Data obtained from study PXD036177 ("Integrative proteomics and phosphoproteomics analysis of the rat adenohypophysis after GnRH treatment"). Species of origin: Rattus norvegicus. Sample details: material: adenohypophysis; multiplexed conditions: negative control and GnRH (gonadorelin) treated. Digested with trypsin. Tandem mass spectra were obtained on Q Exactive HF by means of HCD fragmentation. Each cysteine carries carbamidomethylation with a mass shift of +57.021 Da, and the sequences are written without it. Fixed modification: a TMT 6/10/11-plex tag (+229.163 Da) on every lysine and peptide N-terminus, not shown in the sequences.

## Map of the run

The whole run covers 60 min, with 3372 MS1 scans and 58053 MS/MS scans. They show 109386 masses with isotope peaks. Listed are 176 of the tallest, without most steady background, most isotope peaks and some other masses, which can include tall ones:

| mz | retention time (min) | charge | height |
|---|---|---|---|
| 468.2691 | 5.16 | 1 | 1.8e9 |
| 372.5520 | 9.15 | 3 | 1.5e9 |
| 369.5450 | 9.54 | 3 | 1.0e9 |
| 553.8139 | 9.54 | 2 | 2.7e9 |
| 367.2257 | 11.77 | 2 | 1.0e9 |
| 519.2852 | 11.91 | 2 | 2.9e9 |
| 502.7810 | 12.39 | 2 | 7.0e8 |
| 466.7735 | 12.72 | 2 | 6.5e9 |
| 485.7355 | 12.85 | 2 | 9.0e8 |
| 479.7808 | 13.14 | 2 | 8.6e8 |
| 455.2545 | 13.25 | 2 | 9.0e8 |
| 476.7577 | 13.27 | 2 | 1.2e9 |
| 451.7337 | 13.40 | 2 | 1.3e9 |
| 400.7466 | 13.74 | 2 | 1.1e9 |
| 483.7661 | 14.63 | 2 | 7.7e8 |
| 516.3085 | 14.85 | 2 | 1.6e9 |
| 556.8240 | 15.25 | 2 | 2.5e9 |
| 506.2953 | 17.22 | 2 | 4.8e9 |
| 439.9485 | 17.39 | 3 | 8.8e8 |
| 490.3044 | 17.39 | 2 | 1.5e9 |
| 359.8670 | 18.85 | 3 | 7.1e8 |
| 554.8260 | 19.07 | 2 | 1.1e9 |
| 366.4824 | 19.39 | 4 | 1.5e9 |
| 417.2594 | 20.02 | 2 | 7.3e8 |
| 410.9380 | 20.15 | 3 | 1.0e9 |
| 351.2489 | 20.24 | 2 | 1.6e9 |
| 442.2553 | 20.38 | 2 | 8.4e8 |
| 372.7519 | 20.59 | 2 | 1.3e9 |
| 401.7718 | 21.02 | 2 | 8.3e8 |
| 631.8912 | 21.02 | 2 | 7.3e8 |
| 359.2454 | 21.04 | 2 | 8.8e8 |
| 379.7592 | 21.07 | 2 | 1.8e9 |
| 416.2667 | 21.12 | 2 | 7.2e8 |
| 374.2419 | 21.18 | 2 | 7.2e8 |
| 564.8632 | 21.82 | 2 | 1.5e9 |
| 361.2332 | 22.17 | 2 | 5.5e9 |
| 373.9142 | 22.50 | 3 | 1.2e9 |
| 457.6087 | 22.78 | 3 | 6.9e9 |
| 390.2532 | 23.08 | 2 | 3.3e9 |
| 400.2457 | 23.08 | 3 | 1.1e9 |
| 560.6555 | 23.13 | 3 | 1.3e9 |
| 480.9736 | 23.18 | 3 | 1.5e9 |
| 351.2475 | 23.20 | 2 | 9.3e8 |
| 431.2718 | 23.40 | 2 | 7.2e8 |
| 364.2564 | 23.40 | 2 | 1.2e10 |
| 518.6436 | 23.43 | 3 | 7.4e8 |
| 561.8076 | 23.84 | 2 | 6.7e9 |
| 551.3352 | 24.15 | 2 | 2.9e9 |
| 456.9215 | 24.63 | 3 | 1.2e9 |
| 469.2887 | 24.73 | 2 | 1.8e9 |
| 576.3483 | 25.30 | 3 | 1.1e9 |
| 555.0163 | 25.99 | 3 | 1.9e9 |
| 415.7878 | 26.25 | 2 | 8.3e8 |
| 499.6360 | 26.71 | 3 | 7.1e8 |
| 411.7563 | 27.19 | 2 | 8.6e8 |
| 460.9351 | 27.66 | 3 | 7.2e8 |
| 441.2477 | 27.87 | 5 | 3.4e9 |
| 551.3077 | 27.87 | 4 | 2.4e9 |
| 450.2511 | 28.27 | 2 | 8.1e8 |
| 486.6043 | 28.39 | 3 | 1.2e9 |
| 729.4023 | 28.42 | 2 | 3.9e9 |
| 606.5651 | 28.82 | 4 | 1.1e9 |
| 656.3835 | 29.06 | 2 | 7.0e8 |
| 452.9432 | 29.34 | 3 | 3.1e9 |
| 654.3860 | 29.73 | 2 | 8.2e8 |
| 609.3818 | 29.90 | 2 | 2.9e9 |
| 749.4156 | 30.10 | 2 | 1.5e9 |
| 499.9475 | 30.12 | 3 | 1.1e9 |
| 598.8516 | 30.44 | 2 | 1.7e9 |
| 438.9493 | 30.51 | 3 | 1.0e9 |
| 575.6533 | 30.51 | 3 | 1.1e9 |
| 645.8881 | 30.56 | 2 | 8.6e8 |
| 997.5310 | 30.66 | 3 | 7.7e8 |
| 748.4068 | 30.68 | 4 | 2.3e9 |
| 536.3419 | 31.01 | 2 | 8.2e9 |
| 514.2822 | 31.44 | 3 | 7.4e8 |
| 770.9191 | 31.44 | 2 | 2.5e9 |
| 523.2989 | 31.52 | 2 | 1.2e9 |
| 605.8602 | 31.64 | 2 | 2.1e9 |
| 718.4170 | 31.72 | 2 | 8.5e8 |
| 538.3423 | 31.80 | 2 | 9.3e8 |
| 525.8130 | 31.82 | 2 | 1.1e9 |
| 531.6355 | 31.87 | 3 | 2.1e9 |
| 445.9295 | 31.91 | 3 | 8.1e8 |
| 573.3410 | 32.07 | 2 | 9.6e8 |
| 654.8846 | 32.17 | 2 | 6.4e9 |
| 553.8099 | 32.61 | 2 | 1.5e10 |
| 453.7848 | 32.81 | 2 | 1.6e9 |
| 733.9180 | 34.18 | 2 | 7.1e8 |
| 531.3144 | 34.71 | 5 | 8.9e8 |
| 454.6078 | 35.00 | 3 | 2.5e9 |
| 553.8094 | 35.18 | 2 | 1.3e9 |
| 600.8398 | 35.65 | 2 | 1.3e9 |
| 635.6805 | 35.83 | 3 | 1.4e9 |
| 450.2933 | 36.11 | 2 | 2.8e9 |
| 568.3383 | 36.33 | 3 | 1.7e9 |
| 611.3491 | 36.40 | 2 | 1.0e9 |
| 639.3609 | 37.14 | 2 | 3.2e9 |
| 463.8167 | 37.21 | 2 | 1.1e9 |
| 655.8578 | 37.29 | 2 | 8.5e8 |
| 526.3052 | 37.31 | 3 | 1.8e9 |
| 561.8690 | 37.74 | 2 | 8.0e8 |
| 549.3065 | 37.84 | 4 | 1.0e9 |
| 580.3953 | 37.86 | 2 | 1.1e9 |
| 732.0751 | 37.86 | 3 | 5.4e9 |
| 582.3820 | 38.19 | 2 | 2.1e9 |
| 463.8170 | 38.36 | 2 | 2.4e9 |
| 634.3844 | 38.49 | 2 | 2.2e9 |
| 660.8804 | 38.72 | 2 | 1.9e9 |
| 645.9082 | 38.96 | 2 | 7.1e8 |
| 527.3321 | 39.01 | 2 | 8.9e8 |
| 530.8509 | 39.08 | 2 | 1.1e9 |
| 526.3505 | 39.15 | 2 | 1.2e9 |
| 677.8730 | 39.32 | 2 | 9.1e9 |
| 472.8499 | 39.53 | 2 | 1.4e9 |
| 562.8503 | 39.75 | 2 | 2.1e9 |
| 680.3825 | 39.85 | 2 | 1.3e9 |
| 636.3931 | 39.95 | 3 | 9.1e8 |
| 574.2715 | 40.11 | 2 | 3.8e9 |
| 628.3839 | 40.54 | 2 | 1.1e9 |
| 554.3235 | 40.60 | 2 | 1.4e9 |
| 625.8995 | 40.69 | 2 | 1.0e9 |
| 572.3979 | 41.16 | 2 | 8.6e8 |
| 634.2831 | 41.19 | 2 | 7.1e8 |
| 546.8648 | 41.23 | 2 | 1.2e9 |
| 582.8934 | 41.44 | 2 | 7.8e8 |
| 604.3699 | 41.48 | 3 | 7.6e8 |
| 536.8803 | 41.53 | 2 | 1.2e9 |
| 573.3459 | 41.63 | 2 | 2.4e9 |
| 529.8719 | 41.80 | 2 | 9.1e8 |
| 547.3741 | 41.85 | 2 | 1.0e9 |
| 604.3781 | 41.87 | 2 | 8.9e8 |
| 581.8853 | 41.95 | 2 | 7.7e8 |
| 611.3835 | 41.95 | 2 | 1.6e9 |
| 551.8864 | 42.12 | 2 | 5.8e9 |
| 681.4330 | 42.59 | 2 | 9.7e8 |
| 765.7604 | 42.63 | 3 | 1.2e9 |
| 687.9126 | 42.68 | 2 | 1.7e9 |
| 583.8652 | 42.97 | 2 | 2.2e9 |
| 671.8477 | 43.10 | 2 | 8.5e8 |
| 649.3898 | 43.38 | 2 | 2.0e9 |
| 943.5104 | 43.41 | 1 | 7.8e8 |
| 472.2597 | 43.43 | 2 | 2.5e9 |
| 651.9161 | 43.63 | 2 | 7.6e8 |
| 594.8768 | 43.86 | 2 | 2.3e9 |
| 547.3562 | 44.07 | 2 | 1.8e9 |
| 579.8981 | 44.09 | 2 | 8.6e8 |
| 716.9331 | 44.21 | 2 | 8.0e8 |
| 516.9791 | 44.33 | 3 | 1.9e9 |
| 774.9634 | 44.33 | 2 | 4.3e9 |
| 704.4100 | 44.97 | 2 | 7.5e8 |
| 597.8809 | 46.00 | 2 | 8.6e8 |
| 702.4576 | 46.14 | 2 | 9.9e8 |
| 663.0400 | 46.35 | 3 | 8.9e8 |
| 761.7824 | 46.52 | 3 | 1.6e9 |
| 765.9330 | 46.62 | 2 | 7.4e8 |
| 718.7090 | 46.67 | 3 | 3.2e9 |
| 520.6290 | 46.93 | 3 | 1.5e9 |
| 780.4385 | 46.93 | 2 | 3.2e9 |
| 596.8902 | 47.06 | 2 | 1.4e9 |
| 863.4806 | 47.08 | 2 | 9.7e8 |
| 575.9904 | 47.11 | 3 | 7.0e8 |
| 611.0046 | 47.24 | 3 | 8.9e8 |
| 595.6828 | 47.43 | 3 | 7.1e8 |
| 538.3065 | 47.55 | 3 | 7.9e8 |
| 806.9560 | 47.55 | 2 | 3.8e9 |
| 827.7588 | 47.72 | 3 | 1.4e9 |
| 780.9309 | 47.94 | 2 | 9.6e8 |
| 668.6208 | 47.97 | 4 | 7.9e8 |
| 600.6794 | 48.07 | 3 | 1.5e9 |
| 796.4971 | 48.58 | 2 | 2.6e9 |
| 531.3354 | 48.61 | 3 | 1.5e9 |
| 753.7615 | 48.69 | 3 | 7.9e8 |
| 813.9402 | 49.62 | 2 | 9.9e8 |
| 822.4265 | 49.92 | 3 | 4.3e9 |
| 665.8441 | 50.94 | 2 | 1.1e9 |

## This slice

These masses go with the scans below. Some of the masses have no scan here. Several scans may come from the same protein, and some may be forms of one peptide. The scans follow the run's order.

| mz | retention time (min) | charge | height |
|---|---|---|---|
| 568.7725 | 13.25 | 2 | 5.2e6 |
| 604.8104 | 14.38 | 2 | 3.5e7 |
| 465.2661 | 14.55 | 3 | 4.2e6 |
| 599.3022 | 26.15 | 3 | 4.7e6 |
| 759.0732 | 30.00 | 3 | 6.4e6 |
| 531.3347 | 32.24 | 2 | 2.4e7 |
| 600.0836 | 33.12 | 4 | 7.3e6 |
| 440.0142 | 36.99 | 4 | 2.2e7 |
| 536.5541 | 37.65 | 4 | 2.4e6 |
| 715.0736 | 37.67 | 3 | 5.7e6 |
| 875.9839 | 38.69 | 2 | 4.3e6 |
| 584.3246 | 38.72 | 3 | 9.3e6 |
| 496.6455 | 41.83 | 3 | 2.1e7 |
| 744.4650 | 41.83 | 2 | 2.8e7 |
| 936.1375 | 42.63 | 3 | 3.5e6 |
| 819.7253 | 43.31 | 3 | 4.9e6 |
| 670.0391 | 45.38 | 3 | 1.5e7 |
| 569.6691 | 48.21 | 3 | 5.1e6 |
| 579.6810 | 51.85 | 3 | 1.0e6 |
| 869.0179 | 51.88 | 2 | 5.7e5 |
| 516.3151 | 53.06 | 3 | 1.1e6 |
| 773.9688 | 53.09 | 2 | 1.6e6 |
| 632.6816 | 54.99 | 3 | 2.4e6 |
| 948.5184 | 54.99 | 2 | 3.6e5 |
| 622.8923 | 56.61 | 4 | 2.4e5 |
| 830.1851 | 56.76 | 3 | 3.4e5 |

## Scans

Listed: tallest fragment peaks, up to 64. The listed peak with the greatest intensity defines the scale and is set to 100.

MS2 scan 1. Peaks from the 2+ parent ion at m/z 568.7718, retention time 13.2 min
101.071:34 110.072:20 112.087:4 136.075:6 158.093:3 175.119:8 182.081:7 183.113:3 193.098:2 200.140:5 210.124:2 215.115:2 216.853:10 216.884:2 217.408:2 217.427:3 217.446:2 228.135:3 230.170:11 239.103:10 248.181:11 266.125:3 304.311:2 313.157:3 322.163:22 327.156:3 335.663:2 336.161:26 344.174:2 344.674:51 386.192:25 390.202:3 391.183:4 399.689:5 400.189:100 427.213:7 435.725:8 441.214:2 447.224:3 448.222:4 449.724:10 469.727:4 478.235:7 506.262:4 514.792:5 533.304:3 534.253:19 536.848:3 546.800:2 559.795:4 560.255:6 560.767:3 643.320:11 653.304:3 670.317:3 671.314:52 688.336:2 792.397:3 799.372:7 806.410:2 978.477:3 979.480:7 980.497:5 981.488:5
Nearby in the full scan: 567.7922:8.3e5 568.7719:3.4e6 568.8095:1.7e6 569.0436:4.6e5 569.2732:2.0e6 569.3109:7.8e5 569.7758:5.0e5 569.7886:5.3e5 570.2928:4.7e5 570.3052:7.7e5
Peptide candidates:
- CGSHQVGY: high
Source protein: Poly [ADP-ribose] polymerase (Parp3, A0A8I5ZLL0)
Labelled peaks: y_1 at 182.081, y_2 at 239.103, b_1 at 390.202, b_2 at 447.224, b_3 at 534.253, b_4 at 671.314, b_4²⁺ at 336.161, b_5 at 799.372, b_5²⁺ at 400.189, b_6²⁺ at 449.724, b_7²⁺ at 478.235, y_4-H2O at 448.222, b_4-H2O at 653.304, b_4-H2O²⁺ at 327.156, b_5-H2O²⁺ at 391.183, b_6-NH3²⁺ at 441.214, b_7-NH3²⁺ at 469.727, a_3 at 506.262, a_4 at 643.320, precursor-NH3²⁺ at 560.255, internal QV-CO at 200.140, internal QV at 228.135, internal HQ at 266.125, Q immonium at 101.071, H immonium at 110.072, Y immonium at 136.075, whole tag at 230.170

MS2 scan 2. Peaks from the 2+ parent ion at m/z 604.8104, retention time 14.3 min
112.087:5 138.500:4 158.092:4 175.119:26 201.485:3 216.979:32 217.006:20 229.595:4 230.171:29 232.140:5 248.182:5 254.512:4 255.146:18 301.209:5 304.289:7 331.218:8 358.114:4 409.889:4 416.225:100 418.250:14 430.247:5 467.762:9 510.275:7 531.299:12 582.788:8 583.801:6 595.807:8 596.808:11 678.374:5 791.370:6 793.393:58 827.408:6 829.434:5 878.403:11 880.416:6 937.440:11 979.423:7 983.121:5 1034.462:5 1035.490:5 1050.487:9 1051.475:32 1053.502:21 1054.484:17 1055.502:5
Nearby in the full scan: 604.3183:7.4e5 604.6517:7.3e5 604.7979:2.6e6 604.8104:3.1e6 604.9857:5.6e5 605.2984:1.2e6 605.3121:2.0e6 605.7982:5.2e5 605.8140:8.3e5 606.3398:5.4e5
Peptide candidates:
- TSPYDSGPR: high
Source protein: FAM20 C-terminal domain-containing protein (Fam20b, A6ID16)
Labelled peaks: y_1 at 175.119, y_4 at 416.225, y_7 at 791.370, y_8 at 878.403, b_1 at 331.218, b_2 at 418.250, b_5 at 793.393, b_7 at 937.440, y_1-NH3 at 158.092, y_2-NH3 at 255.146, precursor-H2O²⁺ at 595.807, R-NH3 immonium at 112.087, whole tag at 230.171

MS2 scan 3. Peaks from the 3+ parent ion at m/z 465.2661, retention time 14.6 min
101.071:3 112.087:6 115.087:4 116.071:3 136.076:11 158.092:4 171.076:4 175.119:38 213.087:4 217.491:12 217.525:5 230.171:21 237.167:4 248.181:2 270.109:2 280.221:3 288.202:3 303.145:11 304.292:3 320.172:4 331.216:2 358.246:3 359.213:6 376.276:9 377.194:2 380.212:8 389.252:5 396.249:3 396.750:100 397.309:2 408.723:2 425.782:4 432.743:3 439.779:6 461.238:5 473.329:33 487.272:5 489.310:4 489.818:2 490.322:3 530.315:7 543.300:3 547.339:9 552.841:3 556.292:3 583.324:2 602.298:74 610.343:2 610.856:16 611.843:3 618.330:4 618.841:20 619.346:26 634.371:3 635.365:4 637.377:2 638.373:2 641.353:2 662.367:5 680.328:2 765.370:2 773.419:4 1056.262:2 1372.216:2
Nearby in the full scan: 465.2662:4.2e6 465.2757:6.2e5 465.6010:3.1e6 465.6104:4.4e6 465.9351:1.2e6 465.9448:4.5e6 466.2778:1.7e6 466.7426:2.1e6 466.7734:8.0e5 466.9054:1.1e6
Peptide candidates:
- EQDYRPK: high
Source protein: Eukaryotic translation initiation factor 4E nuclear import factor 1 (Eif4enif1, A0A8I6A9M0)
Labelled peaks: y_1 at 376.276, y_2 at 473.329, y_2²⁺ at 237.167, y_4²⁺ at 396.750, b_1 at 359.213, b_2 at 487.272, b_3 at 602.298, b_5²⁺ at 461.238, a_1 at 331.216, internal YR at 320.172, Q immonium at 101.071, R-NH3 immonium at 112.087, Y immonium at 136.076, whole tag at 230.171

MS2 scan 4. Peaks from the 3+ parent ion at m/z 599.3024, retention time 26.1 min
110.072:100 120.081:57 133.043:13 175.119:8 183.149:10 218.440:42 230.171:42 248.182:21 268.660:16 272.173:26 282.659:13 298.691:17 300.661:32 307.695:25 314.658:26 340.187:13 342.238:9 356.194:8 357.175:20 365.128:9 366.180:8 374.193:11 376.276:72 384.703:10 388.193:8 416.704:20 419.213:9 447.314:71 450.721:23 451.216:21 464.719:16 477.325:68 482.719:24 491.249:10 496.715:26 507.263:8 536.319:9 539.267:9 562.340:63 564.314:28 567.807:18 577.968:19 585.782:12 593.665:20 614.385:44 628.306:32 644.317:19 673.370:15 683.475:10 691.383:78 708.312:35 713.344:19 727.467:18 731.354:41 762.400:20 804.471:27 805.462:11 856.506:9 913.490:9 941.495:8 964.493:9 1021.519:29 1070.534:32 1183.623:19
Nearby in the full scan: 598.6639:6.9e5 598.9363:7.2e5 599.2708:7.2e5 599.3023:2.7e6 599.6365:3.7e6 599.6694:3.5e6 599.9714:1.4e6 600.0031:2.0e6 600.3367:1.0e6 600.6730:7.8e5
Peptide candidates:
- M(ox)NHFGCLEDAK: high
Source protein: Poly [ADP-ribose] polymerase (Parp3, A0A8I5ZLL0)
Labelled peaks: y_1 at 376.276, y_2 at 447.314, y_3 at 562.340, y_4 at 691.383, y_5 at 804.471, y_6 at 964.493, y_7 at 1021.519, b_2 at 491.249, b_3 at 628.306, b_3²⁺ at 314.658, b_4²⁺ at 388.193, b_5²⁺ at 416.704, b_6²⁺ at 496.715, y_4-H2O at 673.370, y_9-H2O²⁺ at 644.317, precursor-CH4SO³⁺ at 577.968, internal FGC at 365.128, H immonium at 110.072, F immonium at 120.081, C(cam) immonium at 133.043, whole tag at 230.171
Apparently also in the isolation window: GDNQSPIELHTK (3+), giving y_2 at 477.325, y_3 at 614.385, y_4 at 727.467, b_5 at 731.354, y_5 at 856.506, b_7 at 941.495, b_8 at 1070.534, b_9 at 1183.623

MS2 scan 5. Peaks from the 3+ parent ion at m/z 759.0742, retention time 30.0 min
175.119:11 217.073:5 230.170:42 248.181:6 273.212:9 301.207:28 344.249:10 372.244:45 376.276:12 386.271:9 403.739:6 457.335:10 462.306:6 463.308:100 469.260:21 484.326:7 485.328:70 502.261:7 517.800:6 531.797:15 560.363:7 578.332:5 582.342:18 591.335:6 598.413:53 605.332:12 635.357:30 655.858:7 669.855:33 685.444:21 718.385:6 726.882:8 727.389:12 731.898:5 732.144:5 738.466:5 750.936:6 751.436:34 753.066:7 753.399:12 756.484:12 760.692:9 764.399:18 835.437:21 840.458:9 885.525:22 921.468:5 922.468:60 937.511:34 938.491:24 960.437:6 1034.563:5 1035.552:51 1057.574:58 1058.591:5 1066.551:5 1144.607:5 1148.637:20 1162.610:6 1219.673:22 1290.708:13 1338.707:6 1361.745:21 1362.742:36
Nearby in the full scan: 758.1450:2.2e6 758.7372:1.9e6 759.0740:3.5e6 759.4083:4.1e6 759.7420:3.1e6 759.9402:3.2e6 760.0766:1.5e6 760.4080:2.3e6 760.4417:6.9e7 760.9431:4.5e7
Peptide candidates:
- RPPPEQQFEPPLQPTER: high
Source protein: RCG60860 (Ado, A6JKV8)
Labelled peaks: y_1 at 175.119, y_4 at 502.261, y_7 at 840.458, y_8 at 937.511, y_8²⁺ at 469.260, y_9 at 1066.551, b_1 at 386.271, b_5²⁺ at 403.739, b_7²⁺ at 531.797, b_8²⁺ at 605.332, b_9 at 1338.707, b_9²⁺ at 669.855, b_10²⁺ at 718.385, precursor-H2O³⁺ at 753.066, precursor-NH3³⁺ at 753.399, whole tag at 230.170

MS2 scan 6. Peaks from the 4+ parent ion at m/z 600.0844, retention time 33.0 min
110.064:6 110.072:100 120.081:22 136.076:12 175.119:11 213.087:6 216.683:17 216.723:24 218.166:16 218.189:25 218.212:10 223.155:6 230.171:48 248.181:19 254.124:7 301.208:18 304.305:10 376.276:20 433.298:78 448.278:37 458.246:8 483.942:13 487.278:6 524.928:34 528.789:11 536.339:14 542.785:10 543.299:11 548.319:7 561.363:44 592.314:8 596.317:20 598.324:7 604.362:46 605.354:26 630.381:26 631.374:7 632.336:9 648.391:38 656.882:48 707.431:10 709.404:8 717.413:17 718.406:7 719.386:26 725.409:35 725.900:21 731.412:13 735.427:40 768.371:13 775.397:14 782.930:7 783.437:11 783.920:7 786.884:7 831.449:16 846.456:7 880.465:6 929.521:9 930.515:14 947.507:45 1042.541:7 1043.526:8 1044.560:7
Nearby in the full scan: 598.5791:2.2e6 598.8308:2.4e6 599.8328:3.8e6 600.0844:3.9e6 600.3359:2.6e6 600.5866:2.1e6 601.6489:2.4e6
Peptide candidates:
- AFLSSPDHLNRPINGN(deam)GK selected as M+1: low
- AFLSSPDHLNRPIN(deam)GNGK selected as M+1: low
Source protein: Glutathione S-transferase P (Gstp1, P04906)
Labelled peaks, assuming the first: y_1 at 376.276, y_2 at 433.298, y_3 at 548.319, y_4 at 605.354, y_5 at 719.386, y_7 at 929.521, y_10²⁺ at 656.882, y_11²⁺ at 725.409, y_11³⁺ at 483.942, y_13²⁺ at 831.449, b_1 at 301.208, b_2 at 448.278, b_3 at 561.363, b_4 at 648.391, b_5 at 735.427, b_7 at 947.507, b_8²⁺ at 542.785, b_12²⁺ at 782.930, b_4-H2O at 630.381, b_5-H2O at 717.413, a_5 at 707.431, internal PD at 213.087, H immonium at 110.072, F immonium at 120.081, whole tag at 230.171, b_12²⁺ 13C at 783.437

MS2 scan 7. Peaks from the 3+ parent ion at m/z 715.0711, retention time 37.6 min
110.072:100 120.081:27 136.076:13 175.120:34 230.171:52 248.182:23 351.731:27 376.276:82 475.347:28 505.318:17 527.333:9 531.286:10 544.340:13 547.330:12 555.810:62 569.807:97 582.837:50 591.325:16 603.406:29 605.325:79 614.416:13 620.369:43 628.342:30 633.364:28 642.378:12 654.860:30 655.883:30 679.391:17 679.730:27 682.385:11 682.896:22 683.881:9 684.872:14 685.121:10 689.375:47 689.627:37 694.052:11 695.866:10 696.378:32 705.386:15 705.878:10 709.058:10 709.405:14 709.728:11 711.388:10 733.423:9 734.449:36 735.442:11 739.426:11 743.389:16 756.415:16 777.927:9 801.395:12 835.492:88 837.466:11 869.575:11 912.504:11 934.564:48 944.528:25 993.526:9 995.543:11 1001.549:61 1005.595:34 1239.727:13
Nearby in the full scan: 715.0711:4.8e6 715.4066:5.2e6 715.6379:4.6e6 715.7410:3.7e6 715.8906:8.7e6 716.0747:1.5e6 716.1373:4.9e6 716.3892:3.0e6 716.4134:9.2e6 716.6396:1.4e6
Peptide candidates:
- ASLLSNEGHAVTMQVK: high
Source protein: ATP-dependent DNA helicase Q1 (Recql, Q6AYJ1)
Labelled peaks: y_1 at 376.276, y_2 at 475.347, y_3 at 603.406, y_4 at 734.449, y_5 at 835.492, y_6 at 934.564, y_7 at 1005.595, b_4 at 614.416, b_7 at 944.528, b_8 at 1001.549, b_9²⁺ at 569.807, b_10²⁺ at 605.325, b_11²⁺ at 654.860, b_12²⁺ at 705.386, b_12-H2O²⁺ at 696.378, precursor-H2O³⁺ at 709.058, precursor-NH3³⁺ at 709.405, H immonium at 110.072, whole tag at 230.171

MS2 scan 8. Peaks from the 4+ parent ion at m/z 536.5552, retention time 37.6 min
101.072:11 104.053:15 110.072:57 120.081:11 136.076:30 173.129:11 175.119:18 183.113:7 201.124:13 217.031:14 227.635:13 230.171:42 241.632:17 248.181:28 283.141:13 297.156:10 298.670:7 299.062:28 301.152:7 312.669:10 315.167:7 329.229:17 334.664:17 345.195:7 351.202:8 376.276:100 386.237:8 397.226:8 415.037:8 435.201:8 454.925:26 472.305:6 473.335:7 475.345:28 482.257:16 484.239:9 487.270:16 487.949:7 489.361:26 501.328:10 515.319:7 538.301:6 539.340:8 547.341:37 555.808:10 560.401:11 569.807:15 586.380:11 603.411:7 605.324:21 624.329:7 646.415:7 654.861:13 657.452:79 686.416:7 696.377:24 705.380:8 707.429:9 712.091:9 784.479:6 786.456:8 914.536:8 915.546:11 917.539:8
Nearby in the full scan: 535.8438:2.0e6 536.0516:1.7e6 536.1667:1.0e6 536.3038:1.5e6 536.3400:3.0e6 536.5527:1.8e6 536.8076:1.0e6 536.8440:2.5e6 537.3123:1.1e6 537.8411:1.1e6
Same neutral mass as scan 7, at another charge and at about the same time. Recurring here: that scan's b_9²⁺, b_10²⁺, b_11²⁺, b_12²⁺, y_1, y_2 and y_3.
Peptide candidates:
- ASLLSNEGHAVTMQVK: high
Source protein: ATP-dependent DNA helicase Q1 (Recql, Q6AYJ1)
Labelled peaks: y_1 at 376.276, y_2 at 475.345, y_3 at 603.411, b_3 at 501.328, b_9²⁺ at 569.807, b_10²⁺ at 605.324, b_11²⁺ at 654.861, b_12²⁺ at 705.380, y_3-NH3 at 586.380, y_6-NH3 at 917.539, b_12-H2O²⁺ at 696.377, a_3 at 473.335, internal LSN-H2O at 297.156, internal LSN at 315.167, Q immonium at 101.072, M immonium at 104.053, H immonium at 110.072, whole tag at 230.171

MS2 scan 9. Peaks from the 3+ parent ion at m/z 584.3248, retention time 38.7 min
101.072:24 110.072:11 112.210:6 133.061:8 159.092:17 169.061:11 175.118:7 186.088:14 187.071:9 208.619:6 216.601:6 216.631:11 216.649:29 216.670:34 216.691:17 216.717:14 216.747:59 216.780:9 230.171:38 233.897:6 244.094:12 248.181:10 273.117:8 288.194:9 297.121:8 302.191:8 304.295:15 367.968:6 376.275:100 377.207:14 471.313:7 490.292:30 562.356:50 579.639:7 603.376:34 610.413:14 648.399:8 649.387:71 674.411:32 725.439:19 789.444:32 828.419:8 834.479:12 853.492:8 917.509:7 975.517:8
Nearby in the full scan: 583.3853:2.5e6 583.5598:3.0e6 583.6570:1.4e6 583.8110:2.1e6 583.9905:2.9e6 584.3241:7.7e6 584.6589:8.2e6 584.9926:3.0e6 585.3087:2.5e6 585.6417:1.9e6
Peptide candidates:
- M(ox)LLADQGQSWK: high
Source protein: Glutathione S-transferase P (Gstp1, P04906)
Labelled peaks: y_1 at 376.275, y_2 at 562.356, y_3 at 649.387, y_5 at 834.479, b_1 at 377.207, b_2 at 490.292, b_3 at 603.376, b_4 at 674.411, b_5 at 789.444, b_6 at 917.509, b_4-CH4SO at 610.413, b_5-CH4SO at 725.439, internal QG at 186.088, internal AD at 187.071, internal DQ at 244.094, Q immonium at 101.072, W immonium at 159.092, whole tag at 230.171

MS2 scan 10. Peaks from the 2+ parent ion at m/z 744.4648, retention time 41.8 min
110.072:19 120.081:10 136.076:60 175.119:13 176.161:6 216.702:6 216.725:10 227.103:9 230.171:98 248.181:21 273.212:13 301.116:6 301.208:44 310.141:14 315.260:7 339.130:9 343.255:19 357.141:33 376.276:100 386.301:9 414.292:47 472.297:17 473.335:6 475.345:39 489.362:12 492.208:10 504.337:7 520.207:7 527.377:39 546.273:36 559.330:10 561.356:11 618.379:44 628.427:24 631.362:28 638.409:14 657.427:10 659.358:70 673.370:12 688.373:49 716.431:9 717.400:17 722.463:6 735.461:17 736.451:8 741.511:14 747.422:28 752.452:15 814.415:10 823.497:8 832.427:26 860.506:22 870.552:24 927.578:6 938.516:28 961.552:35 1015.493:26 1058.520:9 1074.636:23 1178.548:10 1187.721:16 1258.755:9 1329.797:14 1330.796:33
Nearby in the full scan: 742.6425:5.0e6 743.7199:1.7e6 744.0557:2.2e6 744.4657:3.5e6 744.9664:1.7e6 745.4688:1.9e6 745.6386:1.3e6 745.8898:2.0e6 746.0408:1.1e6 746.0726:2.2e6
Peptide candidates:
- ALLTLEGGQK: high
Source protein: FAM20 C-terminal domain-containing protein (Fam20b, A6ID16)
Labelled peaks: y_1 at 376.276, y_2 at 504.337, y_3 at 561.356, y_4 at 618.379, y_5 at 747.422, y_6 at 860.506, y_7 at 961.552, y_8 at 1074.636, y_9 at 1187.721, b_1 at 301.208, b_2 at 414.292, b_3 at 527.377, b_4 at 628.427, b_5 at 741.511, b_6 at 870.552, b_7 at 927.578, a_1 at 273.212, a_2 at 386.301, precursor-H2O²⁺ at 735.461, whole tag at 230.171

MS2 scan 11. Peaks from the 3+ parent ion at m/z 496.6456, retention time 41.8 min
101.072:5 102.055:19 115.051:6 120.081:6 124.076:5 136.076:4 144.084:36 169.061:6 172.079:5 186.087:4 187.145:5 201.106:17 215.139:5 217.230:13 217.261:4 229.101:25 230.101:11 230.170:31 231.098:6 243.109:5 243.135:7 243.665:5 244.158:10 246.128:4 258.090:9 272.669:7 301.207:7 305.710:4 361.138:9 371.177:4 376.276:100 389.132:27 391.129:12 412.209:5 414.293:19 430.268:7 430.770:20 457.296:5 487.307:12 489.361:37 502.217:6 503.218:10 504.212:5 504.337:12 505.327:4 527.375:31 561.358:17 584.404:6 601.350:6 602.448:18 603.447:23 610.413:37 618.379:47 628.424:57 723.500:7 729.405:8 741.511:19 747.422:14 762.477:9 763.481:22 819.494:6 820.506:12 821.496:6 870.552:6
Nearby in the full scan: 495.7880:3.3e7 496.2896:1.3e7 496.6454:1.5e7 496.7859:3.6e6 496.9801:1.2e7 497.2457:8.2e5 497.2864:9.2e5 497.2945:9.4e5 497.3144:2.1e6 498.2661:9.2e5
Same neutral mass as scan 10, in a different charge state and at about the same time. Shared peaks include scan 10's b_4, b_5, b_6, y_1, y_2, y_3, y_4 and y_5.
Peptide candidates:
- ALLTLEGGQK: high
Source protein: FAM20 C-terminal domain-containing protein (Fam20b, A6ID16)
Labelled peaks: y_1 at 376.276, y_2 at 504.337, y_3 at 561.358, y_4 at 618.379, y_5 at 747.422, b_1 at 301.207, b_2 at 414.293, b_3 at 527.375, b_4 at 628.424, b_5 at 741.511, b_6 at 870.552, y_2-NH3 at 487.307, y_2-NH3²⁺ at 244.158, y_3-NH3²⁺ at 272.669, y_4-NH3 at 601.350, y_5-H2O at 729.405, b_4-H2O at 610.413, b_5-H2O at 723.500, internal GG at 115.051, internal GQ at 186.087, internal LT-CO at 187.145, internal LT at 215.139, internal GGQ at 243.109, internal LE at 243.135, Q immonium at 101.072, E immonium at 102.055, whole tag at 230.170

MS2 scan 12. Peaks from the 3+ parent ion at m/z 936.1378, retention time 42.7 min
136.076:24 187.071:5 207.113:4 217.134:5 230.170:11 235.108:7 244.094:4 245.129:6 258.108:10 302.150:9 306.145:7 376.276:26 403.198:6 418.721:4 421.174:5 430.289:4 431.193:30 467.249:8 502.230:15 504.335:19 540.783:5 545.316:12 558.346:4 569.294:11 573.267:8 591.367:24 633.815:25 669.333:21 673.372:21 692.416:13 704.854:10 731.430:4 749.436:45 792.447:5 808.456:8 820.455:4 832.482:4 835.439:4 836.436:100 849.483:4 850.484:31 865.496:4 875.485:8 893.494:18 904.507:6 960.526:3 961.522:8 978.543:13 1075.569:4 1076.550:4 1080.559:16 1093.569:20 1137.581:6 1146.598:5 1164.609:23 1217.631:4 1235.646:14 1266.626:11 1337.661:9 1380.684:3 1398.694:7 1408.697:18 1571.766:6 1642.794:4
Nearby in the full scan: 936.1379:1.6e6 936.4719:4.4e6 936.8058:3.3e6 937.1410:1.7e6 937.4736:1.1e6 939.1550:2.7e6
Peptide candidates:
- TVDQYPFGEAAYAADQTGTSQK: high
Source protein: UPF0669 protein C6orf120 homolog (Q6AY64)
Labelled peaks: y_1 at 376.276, y_2 at 504.335, y_3 at 591.367, y_4 at 692.416, y_5 at 749.436, y_6 at 850.484, y_7 at 978.543, y_8 at 1093.569, y_9 at 1164.609, y_10 at 1235.646, b_2 at 430.289, b_3 at 545.316, b_4 at 673.372, b_5 at 836.436, b_7 at 1080.559, b_8 at 1137.581, b_9 at 1266.626, b_10 at 1337.661, b_11 at 1408.697, b_12 at 1571.766, b_13 at 1642.794, y_5-H2O at 731.430, y_6-H2O at 832.482, y_7-H2O at 960.526, y_7-NH3 at 961.522, y_8-H2O at 1075.569, y_8-NH3 at 1076.550, y_9-H2O at 1146.598, y_10-H2O at 1217.631, internal GE at 187.071, internal AY-CO at 207.113, internal PF-CO at 217.134, internal AY at 235.108, internal DQ at 244.094, internal PF at 245.129, internal GEA at 258.108, internal PFG at 302.150, internal AAY at 306.145, internal YAAD at 421.174, internal PFGE at 431.193, internal PFGEA at 502.230, internal PFGEAA at 573.267, Y immonium at 136.076, whole tag at 230.170

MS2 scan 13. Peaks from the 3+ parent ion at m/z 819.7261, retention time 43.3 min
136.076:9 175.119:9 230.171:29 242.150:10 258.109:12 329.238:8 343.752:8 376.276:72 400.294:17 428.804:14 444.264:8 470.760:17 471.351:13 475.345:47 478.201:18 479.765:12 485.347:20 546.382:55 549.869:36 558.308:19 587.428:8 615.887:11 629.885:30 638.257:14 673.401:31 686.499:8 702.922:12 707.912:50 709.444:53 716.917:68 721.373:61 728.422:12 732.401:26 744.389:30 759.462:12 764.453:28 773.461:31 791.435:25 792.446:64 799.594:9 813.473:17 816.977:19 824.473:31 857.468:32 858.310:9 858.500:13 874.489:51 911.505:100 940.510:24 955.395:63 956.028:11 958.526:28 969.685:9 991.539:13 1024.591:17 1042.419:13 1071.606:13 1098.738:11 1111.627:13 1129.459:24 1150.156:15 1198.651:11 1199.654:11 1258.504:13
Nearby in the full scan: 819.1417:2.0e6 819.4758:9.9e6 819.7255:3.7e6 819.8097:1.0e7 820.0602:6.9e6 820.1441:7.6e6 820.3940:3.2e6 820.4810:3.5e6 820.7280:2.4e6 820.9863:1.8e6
Peptide candidates:
- AQEWLTLQESSPGYSCSER: high
Source protein: G protein-coupled receptor 180 (Gpr180, A0ABK0L9Z7)
Labelled peaks: y_1 at 175.119, y_5 at 638.257, y_8 at 955.395, y_8²⁺ at 478.201, y_9 at 1042.419, y_10 at 1129.459, y_11 at 1258.504, b_3 at 558.308, b_4 at 744.389, b_5 at 857.468, b_6 at 958.526, b_7 at 1071.606, b_8 at 1199.654, b_6-H2O at 940.510, Y immonium at 136.076, whole tag at 230.171

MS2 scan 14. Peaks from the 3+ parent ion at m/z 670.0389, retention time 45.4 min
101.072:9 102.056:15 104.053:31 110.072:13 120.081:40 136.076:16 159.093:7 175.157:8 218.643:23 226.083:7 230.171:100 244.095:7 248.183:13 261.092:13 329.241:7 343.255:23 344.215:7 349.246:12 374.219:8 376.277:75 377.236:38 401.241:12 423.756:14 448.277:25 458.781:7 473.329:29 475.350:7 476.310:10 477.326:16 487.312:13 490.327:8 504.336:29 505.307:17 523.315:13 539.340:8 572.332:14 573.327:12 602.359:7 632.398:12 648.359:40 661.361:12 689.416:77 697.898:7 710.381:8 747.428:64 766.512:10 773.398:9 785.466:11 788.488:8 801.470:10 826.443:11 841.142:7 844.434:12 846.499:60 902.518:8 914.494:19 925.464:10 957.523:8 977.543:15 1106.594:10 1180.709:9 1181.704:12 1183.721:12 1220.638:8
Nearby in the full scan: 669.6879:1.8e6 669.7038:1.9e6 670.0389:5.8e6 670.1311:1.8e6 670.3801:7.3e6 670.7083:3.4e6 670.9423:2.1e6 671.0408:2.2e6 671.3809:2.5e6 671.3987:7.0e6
Peptide candidates:
- ISSMVVMENVGQQK: high
Source protein: ATP-dependent DNA helicase Q1 (Recql, Q6AYJ1)
Labelled peaks: y_1 at 376.277, y_2 at 504.336, y_3 at 632.398, y_4 at 689.416, y_5 at 788.488, y_6 at 902.518, b_1 at 343.255, b_4 at 648.359, b_5 at 747.428, b_6 at 846.499, b_7 at 977.543, b_8 at 1106.594, b_9 at 1220.638, y_2-NH3 at 487.312, internal EN-H2O at 226.083, internal EN at 244.095, internal ME at 261.092, Q immonium at 101.072, E immonium at 102.056, M immonium at 104.053, whole tag at 230.171

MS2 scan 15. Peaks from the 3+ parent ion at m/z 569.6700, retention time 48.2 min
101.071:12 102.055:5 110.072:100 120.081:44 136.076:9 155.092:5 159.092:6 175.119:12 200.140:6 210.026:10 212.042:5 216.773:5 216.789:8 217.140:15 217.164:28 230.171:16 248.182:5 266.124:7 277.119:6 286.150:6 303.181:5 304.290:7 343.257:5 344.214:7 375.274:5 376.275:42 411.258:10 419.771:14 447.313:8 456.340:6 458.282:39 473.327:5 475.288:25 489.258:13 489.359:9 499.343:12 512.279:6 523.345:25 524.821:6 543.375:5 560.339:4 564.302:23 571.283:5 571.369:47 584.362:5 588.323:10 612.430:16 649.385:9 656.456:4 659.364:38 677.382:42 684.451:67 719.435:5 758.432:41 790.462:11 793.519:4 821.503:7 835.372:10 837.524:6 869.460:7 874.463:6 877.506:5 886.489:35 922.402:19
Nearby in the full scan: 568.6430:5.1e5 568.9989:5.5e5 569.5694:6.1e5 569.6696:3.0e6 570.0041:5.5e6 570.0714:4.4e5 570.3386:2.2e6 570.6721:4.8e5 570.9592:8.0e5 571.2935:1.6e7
Peptide candidates:
- LDILHQVAVWQR: high
Source protein: Large ribosomal subunit protein uL4m (Mrpl4, A6JNM9)
Labelled peaks: y_1 at 175.119, y_2 at 303.181, y_3 at 489.258, y_4 at 588.323, y_5 at 659.364, y_6 at 758.432, y_7 at 886.489, y_8²⁺ at 512.279, b_1 at 343.257, b_2 at 458.282, b_3 at 571.369, b_4 at 684.451, b_5 at 821.503, b_5²⁺ at 411.258, b_6²⁺ at 475.288, b_7²⁺ at 524.821, b_8²⁺ at 560.339, y_2-NH3 at 286.150, y_7-NH3 at 869.460, a_3 at 543.375, a_4 at 656.456, a_5 at 793.519, internal HQ at 266.124, Q immonium at 101.071, H immonium at 110.072, W immonium at 159.092, whole tag at 230.171

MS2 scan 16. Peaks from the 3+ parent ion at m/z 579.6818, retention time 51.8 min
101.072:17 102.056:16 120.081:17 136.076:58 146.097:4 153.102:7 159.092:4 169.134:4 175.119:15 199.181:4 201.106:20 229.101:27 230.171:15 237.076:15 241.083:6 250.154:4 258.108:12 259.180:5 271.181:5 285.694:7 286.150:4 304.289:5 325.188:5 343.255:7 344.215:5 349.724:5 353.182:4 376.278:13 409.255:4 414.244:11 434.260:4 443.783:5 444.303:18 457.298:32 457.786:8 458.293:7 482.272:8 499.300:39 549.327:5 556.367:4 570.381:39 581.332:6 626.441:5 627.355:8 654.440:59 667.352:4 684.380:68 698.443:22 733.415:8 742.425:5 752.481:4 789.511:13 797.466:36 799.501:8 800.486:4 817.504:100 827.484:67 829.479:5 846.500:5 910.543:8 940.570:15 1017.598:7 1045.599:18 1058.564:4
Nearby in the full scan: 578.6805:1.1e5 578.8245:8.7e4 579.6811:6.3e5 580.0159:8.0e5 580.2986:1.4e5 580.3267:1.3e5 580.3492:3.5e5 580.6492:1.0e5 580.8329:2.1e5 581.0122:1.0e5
Peptide candidates:
- NILQELLGQPVQR: high
Source protein: Eukaryotic translation initiation factor 4E nuclear import factor 1 (Eif4enif1, A0A8I6A9M0)
Labelled peaks: y_1 at 175.119, y_4 at 499.300, y_4²⁺ at 250.154, y_5 at 627.355, y_6 at 684.380, y_7 at 797.466, y_8 at 910.543, b_1 at 344.215, b_2 at 457.298, b_3 at 570.381, b_4 at 698.443, b_5 at 827.484, b_6 at 940.570, y_2-NH3 at 286.150, y_4-NH3 at 482.272, y_6-NH3 at 667.352, internal QPV at 325.188, Q immonium at 101.072, E immonium at 102.056, whole tag at 230.171

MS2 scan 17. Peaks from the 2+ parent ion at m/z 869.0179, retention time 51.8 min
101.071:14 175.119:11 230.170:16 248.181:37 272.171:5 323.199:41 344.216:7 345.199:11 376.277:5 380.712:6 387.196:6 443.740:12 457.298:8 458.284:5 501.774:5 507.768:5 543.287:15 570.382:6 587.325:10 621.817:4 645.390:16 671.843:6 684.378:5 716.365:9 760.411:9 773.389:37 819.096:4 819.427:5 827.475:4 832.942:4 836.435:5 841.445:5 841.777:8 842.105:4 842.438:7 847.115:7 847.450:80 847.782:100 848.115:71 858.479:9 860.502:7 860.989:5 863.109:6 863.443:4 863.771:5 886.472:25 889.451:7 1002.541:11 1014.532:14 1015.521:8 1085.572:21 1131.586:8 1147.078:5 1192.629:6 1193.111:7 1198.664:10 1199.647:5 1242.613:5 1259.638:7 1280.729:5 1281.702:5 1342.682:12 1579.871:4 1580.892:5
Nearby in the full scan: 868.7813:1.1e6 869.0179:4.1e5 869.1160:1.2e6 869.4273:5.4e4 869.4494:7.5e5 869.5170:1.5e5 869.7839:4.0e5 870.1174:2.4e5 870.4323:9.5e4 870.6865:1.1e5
The same neutral mass as scan 16, at another charge and at about the same time. Recurring here: scan 16's b_1, b_2, b_3, b_5, y_1 and y_6.
Peptide candidates:
- NILQELLGQPVQR: low
Source protein: Eukaryotic translation initiation factor 4E nuclear import factor 1 (Eif4enif1, A0A8I6A9M0), if the peptide is right
Labelled peaks: y_1 at 175.119, y_6 at 684.378, y_11 at 1280.729, b_1 at 344.216, b_2 at 457.298, b_3 at 570.382, b_5 at 827.475, precursor-NH3²⁺ at 860.502, Q immonium at 101.071, whole tag at 230.170

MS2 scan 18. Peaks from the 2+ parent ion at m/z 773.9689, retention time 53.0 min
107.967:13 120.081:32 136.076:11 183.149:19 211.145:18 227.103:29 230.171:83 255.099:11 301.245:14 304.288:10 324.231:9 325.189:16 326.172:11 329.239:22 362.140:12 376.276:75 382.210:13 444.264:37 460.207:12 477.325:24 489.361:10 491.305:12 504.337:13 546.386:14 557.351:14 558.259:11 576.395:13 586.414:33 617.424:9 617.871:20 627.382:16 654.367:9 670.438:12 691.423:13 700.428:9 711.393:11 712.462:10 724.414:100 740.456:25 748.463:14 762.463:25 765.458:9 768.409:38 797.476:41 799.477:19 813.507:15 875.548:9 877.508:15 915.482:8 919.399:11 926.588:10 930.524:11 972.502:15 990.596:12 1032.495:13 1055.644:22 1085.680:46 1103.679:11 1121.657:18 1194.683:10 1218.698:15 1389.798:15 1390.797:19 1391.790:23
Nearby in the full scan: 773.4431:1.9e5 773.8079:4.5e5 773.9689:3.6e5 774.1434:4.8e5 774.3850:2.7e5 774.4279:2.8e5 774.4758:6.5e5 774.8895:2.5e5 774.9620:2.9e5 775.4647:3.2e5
Peptide candidates:
- VDILEMLQK: high
Source protein: Eukaryotic translation initiation factor 4E nuclear import factor 1 (Eif4enif1, A0A8I6A9M0)
Labelled peaks: y_1 at 376.276, y_2 at 504.337, y_3 at 617.424, y_4 at 748.463, y_5 at 877.508, y_6 at 990.596, y_7 at 1103.679, y_8 at 1218.698, b_1 at 329.239, b_2 at 444.264, b_3 at 557.351, b_4 at 670.438, b_5 at 799.477, b_6 at 930.524, y_7-H2O at 1085.680, a_1 at 301.245, precursor-NH3²⁺ at 765.458, whole tag at 230.171

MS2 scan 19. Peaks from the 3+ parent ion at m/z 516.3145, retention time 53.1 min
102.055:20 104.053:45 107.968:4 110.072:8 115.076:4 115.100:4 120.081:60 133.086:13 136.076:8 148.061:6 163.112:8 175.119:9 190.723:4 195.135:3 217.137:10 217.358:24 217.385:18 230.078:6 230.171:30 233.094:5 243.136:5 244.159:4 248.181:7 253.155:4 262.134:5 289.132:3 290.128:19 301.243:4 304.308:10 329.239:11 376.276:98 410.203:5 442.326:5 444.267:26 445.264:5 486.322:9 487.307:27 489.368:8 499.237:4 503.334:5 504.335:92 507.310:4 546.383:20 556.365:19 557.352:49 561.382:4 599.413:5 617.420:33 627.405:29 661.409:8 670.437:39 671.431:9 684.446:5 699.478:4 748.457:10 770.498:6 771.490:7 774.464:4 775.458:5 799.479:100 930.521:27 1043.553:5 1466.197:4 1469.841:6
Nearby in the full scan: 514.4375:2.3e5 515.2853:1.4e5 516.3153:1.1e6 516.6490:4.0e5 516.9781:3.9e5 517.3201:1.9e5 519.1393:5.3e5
Same neutral mass as scan 18, in a different charge state and at about the same time. Recurring here: that scan's b_3, b_4, b_5, b_6, y_1, y_2, y_3 and y_4.
Peptide candidates:
- VDILEMLQK: high
Source protein: Eukaryotic translation initiation factor 4E nuclear import factor 1 (Eif4enif1, A0A8I6A9M0)
Labelled peaks: y_1 at 376.276, y_2 at 504.335, y_3 at 617.420, y_4 at 748.457, b_1 at 329.239, b_2 at 444.267, b_3 at 557.352, b_4 at 670.437, b_5 at 799.479, b_6 at 930.521, y_2-H2O at 486.322, y_2-NH3 at 487.307, y_2-NH3²⁺ at 244.159, y_3-H2O at 599.413, a_1 at 301.243, internal LE at 243.136, E immonium at 102.055, M immonium at 104.053, whole tag at 230.171
Apparently also in the isolation window: VINAFNDGLK (3+), giving b_2 at 442.326, y_3 at 546.383, b_3 at 556.365, b_4 at 627.405, y_4 at 661.409, y_5 at 775.458

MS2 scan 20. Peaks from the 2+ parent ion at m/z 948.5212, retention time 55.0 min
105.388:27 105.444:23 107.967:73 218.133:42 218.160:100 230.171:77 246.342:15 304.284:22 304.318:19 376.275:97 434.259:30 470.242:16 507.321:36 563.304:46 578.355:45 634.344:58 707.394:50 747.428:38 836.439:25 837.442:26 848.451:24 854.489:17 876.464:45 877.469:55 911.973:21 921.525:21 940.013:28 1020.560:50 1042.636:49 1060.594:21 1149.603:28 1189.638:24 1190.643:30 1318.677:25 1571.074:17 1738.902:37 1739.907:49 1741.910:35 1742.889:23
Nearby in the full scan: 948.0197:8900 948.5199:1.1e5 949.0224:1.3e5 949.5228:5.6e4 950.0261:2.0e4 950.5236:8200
Peptide candidates:
- GFEALEALEEAMK: fairly high
Source protein: Poly [ADP-ribose] polymerase (Parp3, A0A8I5ZLL0)
Labelled peaks: y_1 at 376.275, y_2 at 507.321, y_3 at 578.355, y_4 at 707.394, y_5 at 836.439, y_7 at 1020.560, y_8 at 1149.603, b_2 at 434.259, b_3 at 563.304, b_4 at 634.344, b_5 at 747.428, b_6 at 876.464, b_8 at 1060.594, b_9 at 1189.638, b_10 at 1318.677, precursor-NH3²⁺ at 940.013, whole tag at 230.171, y_5 13C at 837.442, b_9 13C at 1190.643

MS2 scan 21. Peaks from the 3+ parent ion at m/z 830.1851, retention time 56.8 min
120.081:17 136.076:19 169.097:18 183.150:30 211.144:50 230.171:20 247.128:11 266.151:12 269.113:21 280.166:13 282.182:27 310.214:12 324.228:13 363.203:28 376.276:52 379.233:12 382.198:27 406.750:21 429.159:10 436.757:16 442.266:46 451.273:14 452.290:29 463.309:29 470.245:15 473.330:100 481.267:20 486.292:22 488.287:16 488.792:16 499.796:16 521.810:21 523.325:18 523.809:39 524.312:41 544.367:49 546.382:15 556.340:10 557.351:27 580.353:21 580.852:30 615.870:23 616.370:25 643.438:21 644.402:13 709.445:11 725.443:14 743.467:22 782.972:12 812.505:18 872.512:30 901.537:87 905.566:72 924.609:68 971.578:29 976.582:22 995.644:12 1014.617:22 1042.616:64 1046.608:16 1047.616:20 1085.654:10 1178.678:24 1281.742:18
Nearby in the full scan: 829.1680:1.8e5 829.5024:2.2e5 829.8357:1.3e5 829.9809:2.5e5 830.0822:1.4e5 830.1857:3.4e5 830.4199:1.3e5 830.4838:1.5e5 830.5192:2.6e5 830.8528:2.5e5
Peptide candidates:
- LVDPAFVAPLLQAPALVAPK: high
Source protein: Cytochrome P450 4F5 (Cyp4f5, P51870)
Labelled peaks: y_1 at 376.276, y_2 at 473.330, y_3 at 544.367, y_4 at 643.438, y_7 at 924.609, y_8 at 995.644, b_3 at 557.351, b_5 at 725.443, b_6 at 872.512, b_7 at 971.578, b_8 at 1042.616, internal APL at 282.182, internal PLL at 324.228, internal PLLQ at 452.290, internal PLLQA at 523.325, F immonium at 120.081, whole tag at 230.171
Apparently also in the isolation window: LVQIEYALAAVAGGAPSVGIK (3+), giving y_3 at 546.382, b_5 at 812.505, y_9 at 1014.617, b_7 at 1046.608, y_10 at 1085.654

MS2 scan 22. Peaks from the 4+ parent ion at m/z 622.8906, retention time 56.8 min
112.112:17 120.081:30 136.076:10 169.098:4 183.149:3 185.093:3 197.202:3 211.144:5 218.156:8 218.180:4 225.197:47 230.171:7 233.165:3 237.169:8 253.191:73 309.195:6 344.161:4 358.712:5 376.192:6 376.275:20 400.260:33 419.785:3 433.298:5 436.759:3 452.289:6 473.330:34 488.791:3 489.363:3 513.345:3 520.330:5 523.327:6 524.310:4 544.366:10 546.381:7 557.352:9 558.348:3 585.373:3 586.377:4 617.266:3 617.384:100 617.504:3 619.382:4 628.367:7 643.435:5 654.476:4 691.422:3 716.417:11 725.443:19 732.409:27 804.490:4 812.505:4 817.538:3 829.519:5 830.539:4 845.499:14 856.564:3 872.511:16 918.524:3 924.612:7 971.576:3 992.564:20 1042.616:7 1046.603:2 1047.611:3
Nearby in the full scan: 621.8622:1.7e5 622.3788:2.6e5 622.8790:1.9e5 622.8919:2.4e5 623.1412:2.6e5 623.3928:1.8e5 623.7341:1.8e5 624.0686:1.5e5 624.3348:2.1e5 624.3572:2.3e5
Same neutral mass as scan 21, in a different charge state and at about the same time. Recurring here: scan 21's b_6, b_7, b_8, y_1, y_2, y_3, y_4 and y_7.
Peptide candidates:
- LVDPAFVAPLLQAPALVAPK: high
Source protein: Cytochrome P450 4F5 (Cyp4f5, P51870)
Labelled peaks: y_1 at 376.275, y_2 at 473.330, y_2²⁺ at 237.169, y_3 at 544.366, y_4 at 643.435, y_7 at 924.612, b_3 at 557.352, b_5 at 725.443, b_6 at 872.511, b_7 at 971.576, b_8 at 1042.616, internal PLLQ at 452.289, internal PLLQA at 523.327, F immonium at 120.081, whole tag at 230.171

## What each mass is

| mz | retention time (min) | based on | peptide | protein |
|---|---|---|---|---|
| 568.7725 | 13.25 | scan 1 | CGSHQVGY | Parp3 |
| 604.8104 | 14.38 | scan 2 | TSPYDSGPR | Fam20b |
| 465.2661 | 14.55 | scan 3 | EQDYRPK | Eif4enif1 |
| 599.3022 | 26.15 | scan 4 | M(ox)NHFGCLEDAK | Parp3 |
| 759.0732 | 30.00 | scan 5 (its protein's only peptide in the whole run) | RPPPEQQFEPPLQPTER | Ado (rests on one peptide) |
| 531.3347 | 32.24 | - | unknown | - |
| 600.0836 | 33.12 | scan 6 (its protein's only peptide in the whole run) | AFLSSPDHLNRPINGN(deam)GK selected as M+1 (uncertain) | Gstp1 (rests on one peptide) |
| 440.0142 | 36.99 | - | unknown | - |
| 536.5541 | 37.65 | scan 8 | ASLLSNEGHAVTMQVK | Recql |
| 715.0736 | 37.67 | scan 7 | ASLLSNEGHAVTMQVK | Recql |
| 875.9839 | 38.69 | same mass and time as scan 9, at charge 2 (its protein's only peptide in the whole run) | M(ox)LLADQGQSWK | Gstp1 (rests on one peptide) |
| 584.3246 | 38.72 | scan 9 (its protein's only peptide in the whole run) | M(ox)LLADQGQSWK | Gstp1 (rests on one peptide) |
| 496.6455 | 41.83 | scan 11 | ALLTLEGGQK | Fam20b |
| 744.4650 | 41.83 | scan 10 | ALLTLEGGQK | Fam20b |
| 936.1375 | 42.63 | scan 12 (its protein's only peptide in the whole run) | TVDQYPFGEAAYAADQTGTSQK | UPF0669 protein C6orf120 homolog (Q6AY64) (rests on one peptide) |
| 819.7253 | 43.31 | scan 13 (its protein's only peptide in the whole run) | AQEWLTLQESSPGYSCSER | Gpr180 (rests on one peptide) |
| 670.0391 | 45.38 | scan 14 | ISSMVVMENVGQQK | Recql |
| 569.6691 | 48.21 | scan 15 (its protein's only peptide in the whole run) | LDILHQVAVWQR | Mrpl4 (rests on one peptide) |
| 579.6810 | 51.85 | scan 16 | NILQELLGQPVQR | Eif4enif1 |
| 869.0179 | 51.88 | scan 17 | NILQELLGQPVQR (uncertain) | Eif4enif1, if the peptide is right |
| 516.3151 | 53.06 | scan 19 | VDILEMLQK | Eif4enif1 |
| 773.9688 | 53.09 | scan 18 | VDILEMLQK | Eif4enif1 |
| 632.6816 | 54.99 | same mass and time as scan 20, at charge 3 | GFEALEALEEAMK | Parp3 |
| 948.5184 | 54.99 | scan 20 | GFEALEALEEAMK | Parp3 |
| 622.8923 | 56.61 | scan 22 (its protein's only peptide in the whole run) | LVDPAFVAPLLQAPALVAPK | Cyp4f5 (rests on one peptide) |
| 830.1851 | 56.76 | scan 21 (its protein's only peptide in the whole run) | LVDPAFVAPLLQAPALVAPK | Cyp4f5 (rests on one peptide) |

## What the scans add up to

- Scans 1, 4 and 20: 3 peptides of Poly [ADP-ribose] polymerase (Parp3, A0A8I5ZLL0). These scans cover residues 109-119, 222-234 and 424-431 of its 526 residues.
- Scans 2, 10 and 11: 2 peptides of FAM20 C-terminal domain-containing protein (Fam20b, A6ID16). These scans cover residues 110-119 and 263-271 of its 409 residues.
- Scans 3, 16, 18 and 19: 3 peptides of Eukaryotic translation initiation factor 4E nuclear import factor 1 (Eif4enif1, A0A8I6A9M0). These scans cover residues 415-423, 544-556 and 799-805 of its 1004 residues. Scan 17 may belong here too.
- Scans 6 and 9: 2 peptides of Glutathione S-transferase P (Gstp1, P04906). These scans cover residues 20-30 and 192-209 of its 210 residues.
- Scans 7, 8 and 14: 2 peptides of ATP-dependent DNA helicase Q1 (Recql, Q6AYJ1). These scans cover residues 426-439 and 576-591 of its 621 residues.